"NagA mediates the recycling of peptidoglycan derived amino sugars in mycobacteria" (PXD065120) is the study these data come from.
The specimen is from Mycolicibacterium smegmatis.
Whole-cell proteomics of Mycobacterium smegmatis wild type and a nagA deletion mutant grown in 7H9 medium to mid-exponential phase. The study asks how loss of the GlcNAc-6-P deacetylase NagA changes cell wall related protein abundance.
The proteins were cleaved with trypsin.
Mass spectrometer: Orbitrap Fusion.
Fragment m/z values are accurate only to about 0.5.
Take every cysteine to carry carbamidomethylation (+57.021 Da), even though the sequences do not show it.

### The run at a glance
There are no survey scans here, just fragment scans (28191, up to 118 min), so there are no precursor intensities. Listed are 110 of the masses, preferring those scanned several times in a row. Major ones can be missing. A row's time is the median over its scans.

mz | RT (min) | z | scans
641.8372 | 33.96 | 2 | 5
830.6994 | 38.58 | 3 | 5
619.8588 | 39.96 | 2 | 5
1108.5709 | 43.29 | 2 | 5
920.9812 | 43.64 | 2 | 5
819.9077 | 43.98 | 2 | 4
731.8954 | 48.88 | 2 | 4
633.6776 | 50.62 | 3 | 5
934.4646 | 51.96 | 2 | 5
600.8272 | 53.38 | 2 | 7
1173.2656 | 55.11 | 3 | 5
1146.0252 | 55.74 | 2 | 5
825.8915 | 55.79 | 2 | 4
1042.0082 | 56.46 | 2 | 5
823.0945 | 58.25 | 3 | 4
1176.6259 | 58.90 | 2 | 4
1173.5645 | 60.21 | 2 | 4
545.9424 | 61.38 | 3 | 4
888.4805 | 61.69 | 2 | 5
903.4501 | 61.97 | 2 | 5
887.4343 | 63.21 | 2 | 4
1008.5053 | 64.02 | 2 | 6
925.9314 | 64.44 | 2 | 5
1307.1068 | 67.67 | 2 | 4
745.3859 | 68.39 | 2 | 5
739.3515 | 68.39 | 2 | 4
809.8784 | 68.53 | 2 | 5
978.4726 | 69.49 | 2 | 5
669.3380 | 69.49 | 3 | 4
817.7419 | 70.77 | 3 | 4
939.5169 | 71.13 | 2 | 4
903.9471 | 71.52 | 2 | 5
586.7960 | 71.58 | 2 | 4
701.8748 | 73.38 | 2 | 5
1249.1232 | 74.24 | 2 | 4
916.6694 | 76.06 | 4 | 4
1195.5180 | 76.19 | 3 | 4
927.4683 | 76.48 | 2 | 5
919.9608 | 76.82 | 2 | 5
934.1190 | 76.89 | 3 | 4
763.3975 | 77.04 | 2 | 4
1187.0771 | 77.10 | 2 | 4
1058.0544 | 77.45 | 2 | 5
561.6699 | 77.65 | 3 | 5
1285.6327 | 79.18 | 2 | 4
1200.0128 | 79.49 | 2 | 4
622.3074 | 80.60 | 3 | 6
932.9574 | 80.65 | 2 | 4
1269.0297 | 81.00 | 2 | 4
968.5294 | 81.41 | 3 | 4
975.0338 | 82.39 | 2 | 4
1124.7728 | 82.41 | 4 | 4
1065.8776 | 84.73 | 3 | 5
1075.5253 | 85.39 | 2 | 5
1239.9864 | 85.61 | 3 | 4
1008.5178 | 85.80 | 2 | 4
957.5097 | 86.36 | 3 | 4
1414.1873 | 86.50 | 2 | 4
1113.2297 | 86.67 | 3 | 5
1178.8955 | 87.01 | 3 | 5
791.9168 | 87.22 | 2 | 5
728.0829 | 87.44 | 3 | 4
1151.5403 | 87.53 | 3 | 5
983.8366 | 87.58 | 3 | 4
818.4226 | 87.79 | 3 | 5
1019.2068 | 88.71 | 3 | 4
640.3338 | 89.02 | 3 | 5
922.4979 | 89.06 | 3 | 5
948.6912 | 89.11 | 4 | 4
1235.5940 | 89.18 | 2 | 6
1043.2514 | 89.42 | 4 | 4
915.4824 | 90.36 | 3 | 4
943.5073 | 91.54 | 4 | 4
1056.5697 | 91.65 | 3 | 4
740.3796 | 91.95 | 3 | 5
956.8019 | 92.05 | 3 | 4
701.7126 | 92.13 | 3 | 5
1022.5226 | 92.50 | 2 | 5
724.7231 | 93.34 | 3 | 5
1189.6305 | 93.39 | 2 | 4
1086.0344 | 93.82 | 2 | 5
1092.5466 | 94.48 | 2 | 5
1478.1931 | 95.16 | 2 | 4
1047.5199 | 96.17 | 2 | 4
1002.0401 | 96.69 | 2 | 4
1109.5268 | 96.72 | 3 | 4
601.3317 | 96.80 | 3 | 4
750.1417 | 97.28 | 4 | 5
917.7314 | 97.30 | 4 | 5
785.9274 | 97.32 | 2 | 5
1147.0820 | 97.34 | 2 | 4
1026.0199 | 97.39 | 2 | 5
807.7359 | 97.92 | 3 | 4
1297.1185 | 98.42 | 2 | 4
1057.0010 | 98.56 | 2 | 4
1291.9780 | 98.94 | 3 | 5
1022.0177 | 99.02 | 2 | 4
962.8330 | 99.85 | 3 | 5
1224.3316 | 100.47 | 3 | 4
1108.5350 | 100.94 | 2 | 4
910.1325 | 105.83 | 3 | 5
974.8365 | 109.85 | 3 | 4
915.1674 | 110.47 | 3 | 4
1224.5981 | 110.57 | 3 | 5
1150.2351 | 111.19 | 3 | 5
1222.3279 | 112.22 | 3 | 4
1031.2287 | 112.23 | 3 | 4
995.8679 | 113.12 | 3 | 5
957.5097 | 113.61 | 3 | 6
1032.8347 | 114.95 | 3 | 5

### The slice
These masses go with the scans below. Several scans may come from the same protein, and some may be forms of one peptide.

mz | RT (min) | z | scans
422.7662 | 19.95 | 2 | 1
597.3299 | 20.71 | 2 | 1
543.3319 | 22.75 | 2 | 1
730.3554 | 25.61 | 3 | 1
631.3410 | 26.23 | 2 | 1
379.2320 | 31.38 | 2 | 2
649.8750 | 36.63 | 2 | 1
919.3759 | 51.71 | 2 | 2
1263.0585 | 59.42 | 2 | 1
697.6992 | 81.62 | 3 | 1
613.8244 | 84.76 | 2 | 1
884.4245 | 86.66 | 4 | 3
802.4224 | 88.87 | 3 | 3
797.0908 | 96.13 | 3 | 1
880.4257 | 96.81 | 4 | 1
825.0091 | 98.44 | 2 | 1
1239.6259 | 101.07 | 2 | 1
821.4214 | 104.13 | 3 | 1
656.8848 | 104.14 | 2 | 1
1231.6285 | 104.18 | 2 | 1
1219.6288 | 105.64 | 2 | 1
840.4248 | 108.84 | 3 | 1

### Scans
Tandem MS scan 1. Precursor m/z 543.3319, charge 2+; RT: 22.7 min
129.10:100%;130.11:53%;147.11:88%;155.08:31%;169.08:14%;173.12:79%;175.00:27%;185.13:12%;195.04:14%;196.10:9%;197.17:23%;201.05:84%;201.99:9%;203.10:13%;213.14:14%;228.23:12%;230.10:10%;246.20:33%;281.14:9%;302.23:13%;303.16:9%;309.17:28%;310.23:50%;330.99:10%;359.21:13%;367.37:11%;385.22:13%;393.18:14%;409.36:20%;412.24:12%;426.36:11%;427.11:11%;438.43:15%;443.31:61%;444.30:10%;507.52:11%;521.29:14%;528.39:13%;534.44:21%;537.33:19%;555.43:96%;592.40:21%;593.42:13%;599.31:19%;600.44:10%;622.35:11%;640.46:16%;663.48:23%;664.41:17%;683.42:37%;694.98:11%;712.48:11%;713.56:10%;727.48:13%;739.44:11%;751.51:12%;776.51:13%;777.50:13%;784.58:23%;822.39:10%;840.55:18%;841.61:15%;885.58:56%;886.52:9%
Best match: AETTKPVLVK (confidence 99%)
Labelled peaks: 129.10: y1-H2O; 147.11: y1; 173.12: a2; 201.05: b2; 228.23: y2-H2O; 246.20: y2; 302.23: b3; 359.21: y3; 385.22: b4-H2O; 443.31: y8(2+); 534.44: prec-H2O(2+); 555.43: y5; 683.42: y6; 727.48: b7; 784.58: y7; 822.39: b8-H2O; 840.55: b8; 885.58: y8; 886.52: y8 iso1

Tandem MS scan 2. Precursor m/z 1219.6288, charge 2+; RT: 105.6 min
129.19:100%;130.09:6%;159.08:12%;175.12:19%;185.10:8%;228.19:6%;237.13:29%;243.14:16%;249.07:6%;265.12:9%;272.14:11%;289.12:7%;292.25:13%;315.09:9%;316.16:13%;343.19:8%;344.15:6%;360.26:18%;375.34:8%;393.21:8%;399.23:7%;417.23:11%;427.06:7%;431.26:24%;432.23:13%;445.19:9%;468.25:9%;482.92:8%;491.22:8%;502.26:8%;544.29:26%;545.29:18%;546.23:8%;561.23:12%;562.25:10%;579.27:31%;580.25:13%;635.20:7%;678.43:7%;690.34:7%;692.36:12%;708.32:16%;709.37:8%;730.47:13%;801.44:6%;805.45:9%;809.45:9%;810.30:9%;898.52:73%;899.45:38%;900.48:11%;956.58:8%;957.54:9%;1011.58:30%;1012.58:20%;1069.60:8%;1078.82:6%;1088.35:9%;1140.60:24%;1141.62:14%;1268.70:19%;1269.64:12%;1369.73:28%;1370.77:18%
Best match: TYKWETFLTQELPAWLAANR (confidence 99%)
Labelled peaks: 159.08: immonium W; 175.12: y1; 237.13: a2; 265.12: b2; 272.14: y2-NH3; 289.12: y2; 343.19: y3-NH3; 360.26: y3; 375.34: b3-H2O; 393.21: b3; 431.26: y4; 544.29: y5; 561.23: b4-H2O; 579.27: b4; 580.25: b4 iso1; 690.34: b5-H2O; 708.32: b5; 709.37: b5 iso1; 730.47: y6; 801.44: y7; 809.45: b6; 898.52: y8; 899.45: y8 iso1; 956.58: b7; 1011.58: y9; 1012.58: y9 iso1; 1069.60: b8; 1078.82: y18-H2O(2+); 1140.60: y10; 1141.62: y10 iso1; 1268.70: y11; 1269.64: y11 iso1; 1369.73: y12; 1370.77: y12 iso1

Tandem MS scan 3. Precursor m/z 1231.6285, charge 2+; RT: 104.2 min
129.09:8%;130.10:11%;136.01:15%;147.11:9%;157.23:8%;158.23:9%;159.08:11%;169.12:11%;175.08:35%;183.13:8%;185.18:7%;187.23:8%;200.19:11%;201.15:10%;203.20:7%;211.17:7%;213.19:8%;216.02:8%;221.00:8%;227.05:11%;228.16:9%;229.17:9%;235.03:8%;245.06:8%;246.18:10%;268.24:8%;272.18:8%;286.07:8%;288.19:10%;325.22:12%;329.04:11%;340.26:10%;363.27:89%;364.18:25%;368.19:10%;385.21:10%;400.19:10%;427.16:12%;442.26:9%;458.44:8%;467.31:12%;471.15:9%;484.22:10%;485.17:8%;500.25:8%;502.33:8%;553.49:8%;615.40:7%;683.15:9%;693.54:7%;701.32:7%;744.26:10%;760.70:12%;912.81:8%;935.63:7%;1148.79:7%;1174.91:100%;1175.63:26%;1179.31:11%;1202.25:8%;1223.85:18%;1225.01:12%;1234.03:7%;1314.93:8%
Best match: DIRVEFQSGGPGAPALYLLDGMR (confidence 90%)
Labelled peaks: 136.01: immonium Y; 157.23: y1-H2O; 175.08: y1; 211.17: b2-H2O; 288.19: y2-H2O; 363.27: y3; 364.18: y3 iso1; 368.19: b3-NH3; 385.21: b3; 467.31: b4-NH3; 484.22: b4; 1148.79: y10

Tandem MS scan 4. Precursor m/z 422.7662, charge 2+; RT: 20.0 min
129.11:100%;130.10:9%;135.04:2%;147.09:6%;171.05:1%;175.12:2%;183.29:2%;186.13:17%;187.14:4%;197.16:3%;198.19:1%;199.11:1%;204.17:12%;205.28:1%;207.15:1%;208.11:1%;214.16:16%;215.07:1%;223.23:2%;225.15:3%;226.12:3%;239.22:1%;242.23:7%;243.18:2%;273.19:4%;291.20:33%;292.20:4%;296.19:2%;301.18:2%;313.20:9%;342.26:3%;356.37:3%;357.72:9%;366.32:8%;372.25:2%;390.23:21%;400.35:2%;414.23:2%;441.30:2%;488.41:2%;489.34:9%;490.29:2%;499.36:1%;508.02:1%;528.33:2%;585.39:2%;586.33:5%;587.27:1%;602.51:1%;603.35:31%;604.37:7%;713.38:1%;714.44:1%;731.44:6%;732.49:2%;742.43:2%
Best match: LKNVVSGK (confidence 99%)
Labelled peaks: 129.11: y1-H2O; 147.09: y1; 186.13: y2-H2O; 204.17: y2; 214.16: a2; 225.15: b2-NH3; 242.23: b2; 273.19: y3-H2O; 291.20: y3; 356.37: b3; 366.32: y7(2+); 372.25: y4-H2O; 390.23: y4; 489.34: y5; 490.29: y5 iso1; 585.39: y6-H2O; 586.33: y6-NH3; 587.27: y6-NH3 iso1; 603.35: y6; 604.37: y6 iso1; 731.44: y7; 732.49: y7 iso1

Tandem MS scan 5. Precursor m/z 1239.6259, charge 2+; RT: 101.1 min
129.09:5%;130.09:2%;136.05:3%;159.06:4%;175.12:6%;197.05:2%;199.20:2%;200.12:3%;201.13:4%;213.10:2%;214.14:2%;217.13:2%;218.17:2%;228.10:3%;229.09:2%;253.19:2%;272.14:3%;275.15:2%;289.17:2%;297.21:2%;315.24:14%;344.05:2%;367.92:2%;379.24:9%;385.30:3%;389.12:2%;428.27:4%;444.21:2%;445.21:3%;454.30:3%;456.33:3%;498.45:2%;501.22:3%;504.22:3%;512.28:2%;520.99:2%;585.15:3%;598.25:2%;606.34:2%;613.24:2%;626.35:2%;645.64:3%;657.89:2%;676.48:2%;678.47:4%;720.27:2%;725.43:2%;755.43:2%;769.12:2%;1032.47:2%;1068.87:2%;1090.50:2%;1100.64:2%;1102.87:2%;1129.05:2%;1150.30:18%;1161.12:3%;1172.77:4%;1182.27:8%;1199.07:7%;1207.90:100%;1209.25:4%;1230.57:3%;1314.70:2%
Against scan 3, the neutral mass is about 15.99 Da heavier. Recurring here: scan 3's b3 and y1. Shifted by that mass: scan 3's y3 to 379.24.
Best match: DIRVEFQSGGPGAPALYLLDGM(ox)R (confidence 90%)
Labelled peaks: 136.05: immonium Y; 175.12: y1; 201.13: a2; 379.24: y3; 385.30: b3; 456.33: a4; 613.24: b5; 1032.47: b9; 1182.27: y22(2+); 1314.70: b13

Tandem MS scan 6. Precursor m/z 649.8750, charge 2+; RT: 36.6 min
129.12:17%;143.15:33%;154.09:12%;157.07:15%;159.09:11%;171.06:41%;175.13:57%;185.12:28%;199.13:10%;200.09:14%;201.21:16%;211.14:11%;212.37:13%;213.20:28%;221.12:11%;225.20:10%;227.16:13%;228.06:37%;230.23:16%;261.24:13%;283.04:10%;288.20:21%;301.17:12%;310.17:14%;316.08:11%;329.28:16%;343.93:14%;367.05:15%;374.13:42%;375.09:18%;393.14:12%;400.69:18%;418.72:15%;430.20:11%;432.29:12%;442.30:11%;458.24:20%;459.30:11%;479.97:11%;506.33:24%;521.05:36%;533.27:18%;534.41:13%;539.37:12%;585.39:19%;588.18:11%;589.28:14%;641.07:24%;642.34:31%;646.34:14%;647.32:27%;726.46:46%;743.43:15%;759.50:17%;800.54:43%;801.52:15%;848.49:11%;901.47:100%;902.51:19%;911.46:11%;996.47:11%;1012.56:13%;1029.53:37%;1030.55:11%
Best match: AVVQTGTGPTVIR (confidence 99%)
Labelled peaks: 143.15: a2; 157.07: y1-H2O; 171.06: b2; 175.13: y1; 288.20: y2; 400.69: y8(2+); 585.39: y5; 641.07: prec-H2O(2+); 642.34: y6; 743.43: y7; 800.54: y8; 801.52: y8 iso1; 901.47: y9; 902.51: y9 iso1; 1012.56: y10-NH3; 1029.53: y10; 1030.55: y10 iso1

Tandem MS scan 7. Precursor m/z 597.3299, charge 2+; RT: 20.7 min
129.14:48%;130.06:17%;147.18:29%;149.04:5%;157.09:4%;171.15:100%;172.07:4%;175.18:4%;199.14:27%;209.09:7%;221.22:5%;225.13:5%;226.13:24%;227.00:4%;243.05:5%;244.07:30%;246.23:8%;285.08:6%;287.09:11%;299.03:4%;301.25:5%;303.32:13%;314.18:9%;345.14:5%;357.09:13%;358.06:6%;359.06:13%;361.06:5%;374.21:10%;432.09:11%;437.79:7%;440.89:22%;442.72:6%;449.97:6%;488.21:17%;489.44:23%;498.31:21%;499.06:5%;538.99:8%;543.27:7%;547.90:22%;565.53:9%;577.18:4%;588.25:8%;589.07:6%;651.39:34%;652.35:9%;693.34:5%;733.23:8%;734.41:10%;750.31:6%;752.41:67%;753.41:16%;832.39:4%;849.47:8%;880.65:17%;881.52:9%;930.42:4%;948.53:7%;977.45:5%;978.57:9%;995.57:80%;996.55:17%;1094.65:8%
Best match: VVDKTYNAGVK (confidence 99%)
Labelled peaks: 129.14: y1-H2O; 147.18: y1; 171.15: a2; 199.14: b2; 246.23: y2; 303.32: y3; 314.18: b3; 374.21: y4; 440.89: y8(2+); 488.21: y5; 489.44: y9-H2O(2+); 498.31: y9(2+); 538.99: y10-H2O(2+); 543.27: b5; 547.90: y10(2+); 588.25: prec-H2O(2+); 651.39: y6; 652.35: y6 iso1; 734.41: y7-H2O; 752.41: y7; 753.41: y7 iso1; 880.65: y8; 881.52: y8 iso1; 930.42: b9-H2O; 948.53: b9; 977.45: y9-H2O; 978.57: y9-NH3; 995.57: y9; 996.55: y9 iso1; 1094.65: y10

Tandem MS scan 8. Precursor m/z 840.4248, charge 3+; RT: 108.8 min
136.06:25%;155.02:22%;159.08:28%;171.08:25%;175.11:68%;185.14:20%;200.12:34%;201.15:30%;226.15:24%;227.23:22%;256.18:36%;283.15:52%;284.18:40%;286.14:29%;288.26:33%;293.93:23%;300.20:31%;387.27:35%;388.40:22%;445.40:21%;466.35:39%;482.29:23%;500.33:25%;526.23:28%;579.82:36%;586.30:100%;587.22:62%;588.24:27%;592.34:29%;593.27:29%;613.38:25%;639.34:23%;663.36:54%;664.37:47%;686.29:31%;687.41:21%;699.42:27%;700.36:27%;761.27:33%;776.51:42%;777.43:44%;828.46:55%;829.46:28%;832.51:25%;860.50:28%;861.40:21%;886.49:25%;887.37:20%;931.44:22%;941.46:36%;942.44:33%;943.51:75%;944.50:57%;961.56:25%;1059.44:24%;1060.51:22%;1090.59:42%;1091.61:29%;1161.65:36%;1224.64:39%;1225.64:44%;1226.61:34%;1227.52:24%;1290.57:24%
Best match: AVEM(ox)EGGAVAQVAEAFGAEWLVIR (confidence 99%)
Labelled peaks: 159.08: immonium W; 171.08: b2; 175.11: y1; 288.26: y2; 300.20: b3; 387.27: y3; 482.29: y4-H2O; 500.33: y4; 579.82: b12(2+); 686.29: y5; 761.27: b8; 860.50: b9; 886.49: y7; 931.44: b10; 943.51: y8; 944.50: y8 iso1; 1059.44: b11; 1090.59: y9; 1091.61: y9 iso1; 1161.65: y10; 1224.64: y23(2+); 1290.57: y11

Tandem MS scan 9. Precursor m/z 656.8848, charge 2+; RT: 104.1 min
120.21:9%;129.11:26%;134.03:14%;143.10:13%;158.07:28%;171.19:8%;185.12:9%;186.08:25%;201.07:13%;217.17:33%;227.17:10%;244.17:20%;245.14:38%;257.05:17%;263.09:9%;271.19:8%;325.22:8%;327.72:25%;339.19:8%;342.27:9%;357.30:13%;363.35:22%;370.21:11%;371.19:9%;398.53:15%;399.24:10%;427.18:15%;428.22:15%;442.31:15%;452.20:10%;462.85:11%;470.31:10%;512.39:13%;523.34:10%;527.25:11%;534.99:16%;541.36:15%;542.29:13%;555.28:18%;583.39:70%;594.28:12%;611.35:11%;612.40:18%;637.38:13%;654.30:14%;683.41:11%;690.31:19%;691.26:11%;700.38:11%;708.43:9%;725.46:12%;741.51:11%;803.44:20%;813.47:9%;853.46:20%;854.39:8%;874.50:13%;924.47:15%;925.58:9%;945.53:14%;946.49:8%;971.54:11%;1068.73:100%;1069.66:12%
Best match: FPPSALLEGLLR (confidence 99%)
Labelled peaks: 158.07: y1-NH3; 217.17: a2; 227.17: b2-H2O; 245.14: b2; 271.19: y2-NH3; 342.27: b3; 534.99: y10(2+); 583.39: y11(2+); 683.41: y6-NH3; 700.38: y6; 708.43: b7-H2O; 813.47: y7; 971.54: y9; 1068.73: y10; 1069.66: y10 iso1

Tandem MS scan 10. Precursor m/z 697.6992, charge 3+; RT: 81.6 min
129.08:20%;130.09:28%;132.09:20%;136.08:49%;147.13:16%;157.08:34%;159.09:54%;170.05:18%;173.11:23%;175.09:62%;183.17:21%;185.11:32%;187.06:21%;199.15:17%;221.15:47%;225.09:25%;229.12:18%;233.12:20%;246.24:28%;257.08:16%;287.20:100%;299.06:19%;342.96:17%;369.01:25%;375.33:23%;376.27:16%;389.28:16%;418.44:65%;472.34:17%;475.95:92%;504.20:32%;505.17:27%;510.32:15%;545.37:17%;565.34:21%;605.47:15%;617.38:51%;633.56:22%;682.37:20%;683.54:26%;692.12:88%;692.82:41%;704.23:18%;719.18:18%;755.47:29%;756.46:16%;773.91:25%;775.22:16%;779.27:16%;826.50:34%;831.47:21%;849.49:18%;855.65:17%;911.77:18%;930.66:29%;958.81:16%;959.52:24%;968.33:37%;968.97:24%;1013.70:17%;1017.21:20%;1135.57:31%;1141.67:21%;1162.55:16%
Best match: RITELAAALSDDFDRLER (confidence 99%)
Labelled peaks: 129.08: a1; 136.08: b2(2+); 157.08: y1-H2O; 175.09: y1; 287.20: y4(2+) or y2-NH3; 342.96: b6(2+); 418.44: y6(2+); 472.34: a4; 475.95: y7(2+); 633.56: y10(2+); 692.12: prec-H2O(3+); 704.23: y12(2+); 755.47: b7; 756.46: b7 iso1; 826.50: b8; 911.77: y16(2+); 968.33: y17(2+); 1141.67: b11

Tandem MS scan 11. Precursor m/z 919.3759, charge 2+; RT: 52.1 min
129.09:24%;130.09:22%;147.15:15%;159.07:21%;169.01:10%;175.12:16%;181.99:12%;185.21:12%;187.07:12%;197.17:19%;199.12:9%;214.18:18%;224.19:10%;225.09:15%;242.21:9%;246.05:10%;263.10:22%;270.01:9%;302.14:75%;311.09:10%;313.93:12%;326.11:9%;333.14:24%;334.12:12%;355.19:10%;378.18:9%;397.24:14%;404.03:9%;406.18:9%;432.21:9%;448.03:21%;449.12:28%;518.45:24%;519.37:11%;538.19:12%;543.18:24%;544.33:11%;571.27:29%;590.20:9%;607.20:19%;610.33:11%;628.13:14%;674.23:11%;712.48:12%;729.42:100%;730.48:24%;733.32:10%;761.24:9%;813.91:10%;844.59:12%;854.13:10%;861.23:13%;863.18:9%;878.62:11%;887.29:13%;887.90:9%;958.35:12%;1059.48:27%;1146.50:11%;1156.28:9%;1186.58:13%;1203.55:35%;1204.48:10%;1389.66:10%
Best match: ADDM(ox)WGSTNDPNNAWK (confidence 99%)
Labelled peaks: 129.09: y1-H2O; 147.15: y1; 169.01: b2-H2O; 187.07: b2; 302.14: b3; 333.14: y2; 449.12: b4; 607.20: a5; 674.23: b6-H2O; 729.42: y6; 730.48: y6 iso1; 761.24: b7-H2O; 958.35: y8; 1059.48: y9; 1146.50: y10; 1186.58: y11-NH3; 1203.55: y11; 1204.48: y11 iso1; 1389.66: y12

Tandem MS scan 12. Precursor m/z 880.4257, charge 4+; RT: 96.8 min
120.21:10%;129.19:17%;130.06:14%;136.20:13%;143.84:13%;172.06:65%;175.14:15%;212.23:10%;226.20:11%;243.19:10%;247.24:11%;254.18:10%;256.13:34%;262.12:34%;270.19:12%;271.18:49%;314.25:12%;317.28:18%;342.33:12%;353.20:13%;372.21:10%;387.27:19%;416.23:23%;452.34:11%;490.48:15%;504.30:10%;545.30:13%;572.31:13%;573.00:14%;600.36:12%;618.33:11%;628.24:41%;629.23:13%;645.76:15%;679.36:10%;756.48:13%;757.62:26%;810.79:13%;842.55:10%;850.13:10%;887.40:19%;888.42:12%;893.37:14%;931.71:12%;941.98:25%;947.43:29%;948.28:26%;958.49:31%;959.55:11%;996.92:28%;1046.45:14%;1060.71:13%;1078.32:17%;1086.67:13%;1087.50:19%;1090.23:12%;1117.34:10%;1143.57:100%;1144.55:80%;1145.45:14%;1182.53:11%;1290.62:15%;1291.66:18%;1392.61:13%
Best match: NGVFNFPQSGTHNWAYWGQQLQAMKPDLQR (confidence 99%)
Labelled peaks: 120.21: immonium F; 172.06: b2; 175.14: y1; 243.19: a3; 271.18: b3; 416.23: y3; 600.36: y10(2+); 628.24: y5; 629.23: y5 iso1; 679.36: b6; 756.48: y6; 850.13: y14(2+); 887.40: y7 or b8-NH3; 931.71: y15(2+); 958.49: y8; 959.55: y8 iso1; 1086.67: y9; 1087.50: b19-H2O(2+); 1117.34: y18(2+)

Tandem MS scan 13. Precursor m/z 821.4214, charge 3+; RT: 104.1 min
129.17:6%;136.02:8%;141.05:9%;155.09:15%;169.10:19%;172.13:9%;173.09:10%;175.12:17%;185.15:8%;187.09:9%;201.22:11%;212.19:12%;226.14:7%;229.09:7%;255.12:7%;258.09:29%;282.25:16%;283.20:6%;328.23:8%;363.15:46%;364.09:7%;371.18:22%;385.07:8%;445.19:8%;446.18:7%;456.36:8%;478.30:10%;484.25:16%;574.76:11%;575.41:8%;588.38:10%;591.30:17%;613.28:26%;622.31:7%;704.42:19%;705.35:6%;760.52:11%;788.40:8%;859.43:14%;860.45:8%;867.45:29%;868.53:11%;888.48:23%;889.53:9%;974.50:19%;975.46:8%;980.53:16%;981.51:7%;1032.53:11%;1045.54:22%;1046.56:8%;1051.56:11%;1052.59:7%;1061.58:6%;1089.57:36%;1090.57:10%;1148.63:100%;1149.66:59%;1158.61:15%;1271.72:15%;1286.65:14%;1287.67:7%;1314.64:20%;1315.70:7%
Same neutral mass as scan 3, in a different charge state and at about the same time. Recurring here: scan 3's b4, y1, y3 and y10.
Best match: DIRVEFQSGGPGAPALYLLDGMR (confidence 99%)
Labelled peaks: 136.02: immonium Y; 175.12: y1; 201.22: a2; 229.09: b2; 363.15: y3; 364.09: y3 iso1; 478.30: y4; 484.25: b4; 574.76: y10(2+); 591.30: y5; 613.28: b5 or b12-H2O(2+); 622.31: b12(2+); 704.42: y6; 705.35: y6 iso1; 760.52: b6; 788.40: y16(2+); 867.45: y7; 868.53: y7 iso1; 888.48: b7; 889.53: b7 iso1; 980.53: y8; 981.51: y8 iso1; 1032.53: b9; 1051.56: y9; 1052.59: y9 iso1; 1061.58: a10; 1089.57: b10; 1090.57: b10 iso1; 1148.63: y10; 1149.66: y10 iso1; 1314.64: b13; 1315.70: b13 iso1

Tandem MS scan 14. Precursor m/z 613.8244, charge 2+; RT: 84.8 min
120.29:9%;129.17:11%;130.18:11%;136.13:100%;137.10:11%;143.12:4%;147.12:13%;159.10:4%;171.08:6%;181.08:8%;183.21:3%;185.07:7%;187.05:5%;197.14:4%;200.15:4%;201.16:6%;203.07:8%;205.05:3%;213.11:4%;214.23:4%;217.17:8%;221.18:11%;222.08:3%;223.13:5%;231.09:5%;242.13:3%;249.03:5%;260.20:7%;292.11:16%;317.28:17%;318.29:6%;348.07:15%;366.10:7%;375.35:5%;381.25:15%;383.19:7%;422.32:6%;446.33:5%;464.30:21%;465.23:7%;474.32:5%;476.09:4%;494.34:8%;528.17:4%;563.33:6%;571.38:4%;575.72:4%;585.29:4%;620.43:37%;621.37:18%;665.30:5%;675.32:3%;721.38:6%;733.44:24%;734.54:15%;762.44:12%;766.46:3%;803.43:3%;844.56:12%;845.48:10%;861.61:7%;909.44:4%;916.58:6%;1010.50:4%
Best match: DSYQIGVFGLK (confidence 99%)
Labelled peaks: 120.29: immonium F; 129.17: y1-H2O; 130.18: y1-NH3; 136.13: immonium Y; 147.12: y1; 185.07: b2-H2O; 203.07: b2; 242.13: y2-H2O; 260.20: y2; 317.28: y3; 348.07: b3-H2O; 366.10: b3; 446.33: y4-H2O; 464.30: y4; 465.23: y4 iso1; 494.34: b4; 563.33: y5; 620.43: y6; 621.37: y6 iso1; 733.44: y7; 734.54: y7 iso1; 844.56: y8-NH3; 861.61: y8

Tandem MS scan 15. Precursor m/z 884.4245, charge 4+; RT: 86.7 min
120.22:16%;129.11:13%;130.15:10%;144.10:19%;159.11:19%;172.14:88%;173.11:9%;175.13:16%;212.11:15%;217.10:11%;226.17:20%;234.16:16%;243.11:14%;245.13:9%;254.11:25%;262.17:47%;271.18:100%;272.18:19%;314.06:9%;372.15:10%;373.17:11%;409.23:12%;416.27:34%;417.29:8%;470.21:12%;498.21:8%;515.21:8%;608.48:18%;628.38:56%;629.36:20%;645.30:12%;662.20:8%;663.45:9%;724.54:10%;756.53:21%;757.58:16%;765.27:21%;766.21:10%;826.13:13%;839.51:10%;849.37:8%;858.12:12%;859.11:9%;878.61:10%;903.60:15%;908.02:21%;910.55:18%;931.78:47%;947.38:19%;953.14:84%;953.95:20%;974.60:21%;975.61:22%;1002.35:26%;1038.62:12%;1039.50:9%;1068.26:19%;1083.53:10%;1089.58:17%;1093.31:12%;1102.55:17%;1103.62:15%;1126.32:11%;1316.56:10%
Against scan 12, the neutral mass is about 16.00 Da heavier. Shared peaks include that scan's b2, b3, y1, y3, y5 and y6. Shifted by that mass, divided by the ion's charge: scan 12's y8 to 974.60, y9 to 1102.55, y10(2+) to 608.48, y14(2+) to 858.12.
Best match: NGVFNFPQSGTHNWAYWGQQLQAM(ox)KPDLQR (confidence 99%)
Labelled peaks: 120.22: immonium F; 144.10: a2; 159.11: immonium W; 172.14: b2; 175.13: y1; 243.11: a3; 254.11: b3-NH3; 271.18: b3; 416.27: y3; 417.29: y3 iso1; 608.48: y10(2+); 628.38: y5; 629.36: y5 iso1; 756.53: y6; 858.12: y14(2+); 903.60: y7; 953.14: y24(3+); 974.60: y8; 1068.26: y17(2+); 1102.55: y9; 1316.56: b23(2+) or y22(2+)

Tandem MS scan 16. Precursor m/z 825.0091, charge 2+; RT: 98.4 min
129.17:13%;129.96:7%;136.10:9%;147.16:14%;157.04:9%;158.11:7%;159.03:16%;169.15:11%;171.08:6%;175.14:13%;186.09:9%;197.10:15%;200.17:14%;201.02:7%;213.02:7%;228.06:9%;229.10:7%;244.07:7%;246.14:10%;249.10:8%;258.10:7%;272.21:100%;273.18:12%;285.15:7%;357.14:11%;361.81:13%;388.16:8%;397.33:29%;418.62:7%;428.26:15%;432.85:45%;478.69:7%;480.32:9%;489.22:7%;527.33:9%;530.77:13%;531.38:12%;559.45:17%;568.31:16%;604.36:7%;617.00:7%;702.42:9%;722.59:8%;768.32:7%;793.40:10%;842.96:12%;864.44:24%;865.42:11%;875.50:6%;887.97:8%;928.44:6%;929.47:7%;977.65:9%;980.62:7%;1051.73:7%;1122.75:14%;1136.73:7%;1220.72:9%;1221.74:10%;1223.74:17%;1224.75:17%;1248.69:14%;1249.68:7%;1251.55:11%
Best match: DLQAVAALRPILAAVK (confidence 90%)
Labelled peaks: 129.17: y1-H2O; 147.16: y1; 228.06: y2-H2O; 246.14: y2; 357.14: b3; 388.16: y4; 428.26: b4; 527.33: b5; 980.62: y9; 1051.73: y10; 1122.75: y11; 1221.74: y12

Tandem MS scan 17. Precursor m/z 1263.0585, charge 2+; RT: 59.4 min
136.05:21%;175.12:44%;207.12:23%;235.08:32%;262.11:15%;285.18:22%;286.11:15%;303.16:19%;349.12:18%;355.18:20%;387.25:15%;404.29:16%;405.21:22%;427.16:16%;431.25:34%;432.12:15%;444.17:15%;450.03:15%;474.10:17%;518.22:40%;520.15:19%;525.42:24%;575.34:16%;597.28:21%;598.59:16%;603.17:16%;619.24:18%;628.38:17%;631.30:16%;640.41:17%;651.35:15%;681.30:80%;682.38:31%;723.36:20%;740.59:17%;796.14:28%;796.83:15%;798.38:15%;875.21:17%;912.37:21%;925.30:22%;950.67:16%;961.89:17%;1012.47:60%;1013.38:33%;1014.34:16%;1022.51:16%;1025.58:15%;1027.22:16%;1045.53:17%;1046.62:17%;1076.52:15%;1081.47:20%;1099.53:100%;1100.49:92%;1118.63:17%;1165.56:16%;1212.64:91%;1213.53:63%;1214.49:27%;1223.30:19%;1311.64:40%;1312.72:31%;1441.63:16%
Best match: AYTSM(ox)NSSNLEVLSSEDYSGAQR (confidence 99%)
Labelled peaks: 136.05: immonium Y; 175.12: y1; 207.12: a2; 235.08: b2; 285.18: y2-H2O; 303.16: y2; 405.21: b4-H2O; 431.25: y4; 518.22: y5; 681.30: y6; 682.38: y6 iso1; 925.30: y8; 1012.47: y9; 1013.38: y9 iso1; 1081.47: y10-H2O; 1099.53: y10; 1212.64: y11; 1213.53: y11 iso1; 1311.64: y12; 1312.72: y12 iso1

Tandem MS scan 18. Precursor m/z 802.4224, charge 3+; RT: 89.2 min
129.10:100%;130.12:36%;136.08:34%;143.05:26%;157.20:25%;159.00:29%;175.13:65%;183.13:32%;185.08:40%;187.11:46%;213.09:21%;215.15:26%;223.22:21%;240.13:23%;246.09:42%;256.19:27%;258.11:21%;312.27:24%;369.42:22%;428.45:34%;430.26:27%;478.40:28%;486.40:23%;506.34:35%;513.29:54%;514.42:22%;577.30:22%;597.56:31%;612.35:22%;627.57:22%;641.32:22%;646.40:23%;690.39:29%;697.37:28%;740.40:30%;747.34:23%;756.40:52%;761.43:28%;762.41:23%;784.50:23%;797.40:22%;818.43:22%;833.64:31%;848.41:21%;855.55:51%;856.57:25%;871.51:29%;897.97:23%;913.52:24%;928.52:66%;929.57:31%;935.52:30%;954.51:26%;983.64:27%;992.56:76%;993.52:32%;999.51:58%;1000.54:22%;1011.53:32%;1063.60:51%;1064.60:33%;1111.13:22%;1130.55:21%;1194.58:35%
Best match: DVKPTGSAVVGLSMAGSSALM(ox)LAAR (confidence 99%)
Labelled peaks: 157.20: y1-H2O; 175.13: y1; 187.11: a2; 215.15: b2; 246.09: y2; 428.45: b9(2+); 430.26: y4; 506.34: b11(2+); 577.30: y5; 597.56: b13-H2O(2+) or y12(2+); 641.32: y13(2+); 690.39: y6; 756.40: b8; 761.43: y7; 848.41: y8; 855.55: b9; 856.57: b9 iso1; 935.52: y9; 954.51: b10; 983.64: y21(2+); 992.56: y10; 993.52: y10 iso1; 1011.53: b11; 1063.60: y11; 1064.60: y11 iso1; 1194.58: y12

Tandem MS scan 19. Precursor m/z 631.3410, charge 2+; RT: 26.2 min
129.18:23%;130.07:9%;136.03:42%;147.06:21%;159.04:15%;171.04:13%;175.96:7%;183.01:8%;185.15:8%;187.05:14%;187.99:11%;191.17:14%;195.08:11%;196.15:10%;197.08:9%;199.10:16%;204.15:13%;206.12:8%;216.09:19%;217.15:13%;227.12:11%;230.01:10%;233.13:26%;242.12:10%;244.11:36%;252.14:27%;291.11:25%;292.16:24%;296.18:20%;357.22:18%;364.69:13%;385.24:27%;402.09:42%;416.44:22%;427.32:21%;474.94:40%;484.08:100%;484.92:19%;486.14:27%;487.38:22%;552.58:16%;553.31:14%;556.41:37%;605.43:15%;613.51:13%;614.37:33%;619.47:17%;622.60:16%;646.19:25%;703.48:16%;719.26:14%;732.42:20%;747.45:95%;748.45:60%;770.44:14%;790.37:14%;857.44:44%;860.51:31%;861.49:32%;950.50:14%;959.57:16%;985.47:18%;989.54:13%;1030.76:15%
Best match: ASDQITTELRK (confidence 99%)
Labelled peaks: 147.06: y1; 159.04: b2; 402.09: b4; 622.60: prec-H2O(2+); 747.45: y6; 748.45: y6 iso1; 860.51: y7; 959.57: b9

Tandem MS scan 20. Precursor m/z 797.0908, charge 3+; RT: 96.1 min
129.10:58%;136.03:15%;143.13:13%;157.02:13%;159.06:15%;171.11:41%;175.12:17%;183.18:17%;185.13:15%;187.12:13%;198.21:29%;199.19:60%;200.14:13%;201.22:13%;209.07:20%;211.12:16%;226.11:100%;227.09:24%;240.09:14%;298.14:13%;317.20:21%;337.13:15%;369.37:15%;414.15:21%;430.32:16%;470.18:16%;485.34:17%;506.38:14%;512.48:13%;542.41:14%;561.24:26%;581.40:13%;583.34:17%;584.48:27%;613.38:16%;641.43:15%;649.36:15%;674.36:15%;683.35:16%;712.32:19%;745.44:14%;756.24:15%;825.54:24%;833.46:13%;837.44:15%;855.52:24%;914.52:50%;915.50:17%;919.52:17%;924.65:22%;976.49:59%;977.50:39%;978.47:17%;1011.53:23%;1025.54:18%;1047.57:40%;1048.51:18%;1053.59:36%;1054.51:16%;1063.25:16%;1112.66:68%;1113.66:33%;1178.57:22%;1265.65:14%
Compared with scan 18, this peptide measures about 15.99 Da lighter. Recurring here: scan 18's b8, b9, b11, b11(2+), y1 and y4. Shifted by that mass: scan 18's y5 to 561.24, y6 to 674.36, y7 to 745.44, y9 to 919.52, y10 to 976.49.
Best match: DVKPTGSAVVGLSMAGSSALMLAAR (confidence 99%)
Labelled peaks: 159.06: y3(2+); 175.12: y1; 187.12: a2; 317.20: y3; 430.32: y4; 506.38: b11(2+); 561.24: y5; 674.36: y6; 745.44: y7; 756.24: b8; 837.44: b9-H2O; 855.52: b9; 919.52: y9; 976.49: y10; 977.50: y10 iso1; 1011.53: b11; 1047.57: y11; 1048.51: y11 iso1; 1178.57: y12; 1265.65: y13

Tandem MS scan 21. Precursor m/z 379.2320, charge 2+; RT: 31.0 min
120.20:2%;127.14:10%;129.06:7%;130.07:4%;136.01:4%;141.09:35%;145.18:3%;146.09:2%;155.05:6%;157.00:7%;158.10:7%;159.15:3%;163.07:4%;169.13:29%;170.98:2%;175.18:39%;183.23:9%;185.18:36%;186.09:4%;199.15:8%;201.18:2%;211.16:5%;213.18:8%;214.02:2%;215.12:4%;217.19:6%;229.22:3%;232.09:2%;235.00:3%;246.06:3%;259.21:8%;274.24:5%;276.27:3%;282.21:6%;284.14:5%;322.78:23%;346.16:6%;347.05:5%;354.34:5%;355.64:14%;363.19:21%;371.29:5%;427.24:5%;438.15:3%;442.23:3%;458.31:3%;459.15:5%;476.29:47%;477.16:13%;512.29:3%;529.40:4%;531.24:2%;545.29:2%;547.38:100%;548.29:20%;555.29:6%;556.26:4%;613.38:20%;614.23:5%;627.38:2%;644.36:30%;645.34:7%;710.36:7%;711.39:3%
Best match: LPALSTR (confidence 99%)
Labelled peaks: 175.18: y1; 183.23: a2; 211.16: b2; 259.21: y2-NH3; 276.27: y2; 282.21: b3; 322.78: y6(2+); 346.16: y3-NH3; 363.19: y3; 458.31: y4-H2O; 476.29: y4; 477.16: y4 iso1; 529.40: y5-H2O; 547.38: y5; 548.29: y5 iso1; 627.38: y6-NH3; 644.36: y6; 645.34: y6 iso1

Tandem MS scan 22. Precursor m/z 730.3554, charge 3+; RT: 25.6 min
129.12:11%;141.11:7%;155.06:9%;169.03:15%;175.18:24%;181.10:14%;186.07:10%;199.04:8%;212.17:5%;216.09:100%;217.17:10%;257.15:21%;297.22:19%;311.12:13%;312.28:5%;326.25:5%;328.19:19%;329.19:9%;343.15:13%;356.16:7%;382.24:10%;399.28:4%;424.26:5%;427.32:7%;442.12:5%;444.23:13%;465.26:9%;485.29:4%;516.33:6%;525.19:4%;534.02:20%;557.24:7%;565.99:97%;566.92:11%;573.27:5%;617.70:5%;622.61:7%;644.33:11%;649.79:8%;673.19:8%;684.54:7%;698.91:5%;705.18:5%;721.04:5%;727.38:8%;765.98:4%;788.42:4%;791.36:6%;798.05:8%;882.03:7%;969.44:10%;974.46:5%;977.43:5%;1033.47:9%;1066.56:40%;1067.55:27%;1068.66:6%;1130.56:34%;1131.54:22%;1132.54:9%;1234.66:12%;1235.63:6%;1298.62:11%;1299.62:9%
Best match: AGQAVPAPAQPGPTSAASM(ox)GNHR (confidence 90%)
Labelled peaks: 129.12: b2; 175.18: y1; 257.15: b3; 311.12: b4-NH3; 328.19: b4; 382.24: y11(3+) or b9(2+); 399.28: a5; 427.32: b5; 465.26: y4-H2O; 622.61: b14(2+); 649.79: y13(2+); 788.42: y7; 798.05: y16(2+); 882.03: y18(2+); 1298.62: y13; 1299.62: y13 iso1

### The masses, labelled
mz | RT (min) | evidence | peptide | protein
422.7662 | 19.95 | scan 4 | LKNVVSGK | efp
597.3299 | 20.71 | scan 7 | VVDKTYNAGVK | efp
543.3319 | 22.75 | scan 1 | AETTKPVLVK | pyrD
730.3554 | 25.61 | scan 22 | AGQAVPAPAQPGPTSAASM(ox)GNHR | CobQ/CobB/MinD/ParA nucleotide binding domain-containing protein (A0QNJ7)
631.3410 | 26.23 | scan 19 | ASDQITTELRK | Spermatogenesis-associated protein 20-like TRX domain-containing protein (I7FJQ8)
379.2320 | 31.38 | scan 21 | LPALSTR | mtnN
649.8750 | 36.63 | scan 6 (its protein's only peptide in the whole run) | AVVQTGTGPTVIR | Flavoprotein (I7FH17) (rests on one peptide)
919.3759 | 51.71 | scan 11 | ADDM(ox)WGSTNDPNNAWK | Esterase (I7GFQ8)
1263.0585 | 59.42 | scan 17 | AYTSM(ox)NSSNLEVLSSEDYSGAQR | CobQ/CobB/MinD/ParA nucleotide binding domain-containing protein (A0QNJ7)
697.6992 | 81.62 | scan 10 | RITELAAALSDDFDRLER | CobQ/CobB/MinD/ParA nucleotide binding domain-containing protein (A0QNJ7)
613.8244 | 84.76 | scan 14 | DSYQIGVFGLK | CobQ/CobB/MinD/ParA nucleotide binding domain-containing protein (A0QNJ7)
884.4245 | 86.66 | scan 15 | NGVFNFPQSGTHNWAYWGQQLQAM(ox)KPDLQR | Esterase (I7GFQ8)
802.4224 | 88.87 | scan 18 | DVKPTGSAVVGLSMAGSSALM(ox)LAAR | Esterase (I7GFQ8)
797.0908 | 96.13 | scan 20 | DVKPTGSAVVGLSMAGSSALMLAAR | Esterase (I7GFQ8)
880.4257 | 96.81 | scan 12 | NGVFNFPQSGTHNWAYWGQQLQAMKPDLQR | Esterase (I7GFQ8)
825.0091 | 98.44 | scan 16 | DLQAVAALRPILAAVK | pyrD
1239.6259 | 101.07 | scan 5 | DIRVEFQSGGPGAPALYLLDGM(ox)R | Esterase (I7GFQ8)
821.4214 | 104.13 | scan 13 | DIRVEFQSGGPGAPALYLLDGMR | Esterase (I7GFQ8)
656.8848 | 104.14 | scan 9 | FPPSALLEGLLR | Spermatogenesis-associated protein 20-like TRX domain-containing protein (I7FJQ8)
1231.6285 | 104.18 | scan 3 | DIRVEFQSGGPGAPALYLLDGMR | Esterase (I7GFQ8)
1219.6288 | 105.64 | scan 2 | TYKWETFLTQELPAWLAANR | Esterase (I7GFQ8)
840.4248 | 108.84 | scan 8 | AVEM(ox)EGGAVAQVAEAFGAEWLVIR | mtnN

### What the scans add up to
- Scans 1 and 16: 2 peptides of Dihydroorotate dehydrogenase (quinone) (pyrD, A0QZY9). These scans cover residues 188-213 of its 354 residues.
- Scans 2, 3, 5, 11, 12, 13, 15, 18 and 20: 5 peptides of Esterase (MSMEI_6230, I7GFQ8). These scans cover residues 64-86, 139-183, 221-236 and 298-327 of its 335 residues.
- Scans 4 and 7: 2 peptides of Elongation factor P (efp, A0QWR4). These scans cover residues 41-59 of its 187 residues.
- Scans 8 and 21: 2 peptides of adenosylhomocysteine nucleosidase (mtnN, I7FH72). These scans cover residues 146-152 and 191-214 of its 250 residues.
- Scans 9 and 19: 2 peptides of Spermatogenesis-associated protein 20-like TRX domain-containing protein (MSMEI_5121, I7FJQ8). These scans cover residues 149-159 and 200-211 of its 657 residues.
- Scans 10, 14, 17 and 22: 4 peptides of CobQ/CobB/MinD/ParA nucleotide binding domain-containing protein (MSMEG_0067, A0QNJ7). These scans cover residues 145-167, 223-233, 298-320 and 456-473 of its 474 residues.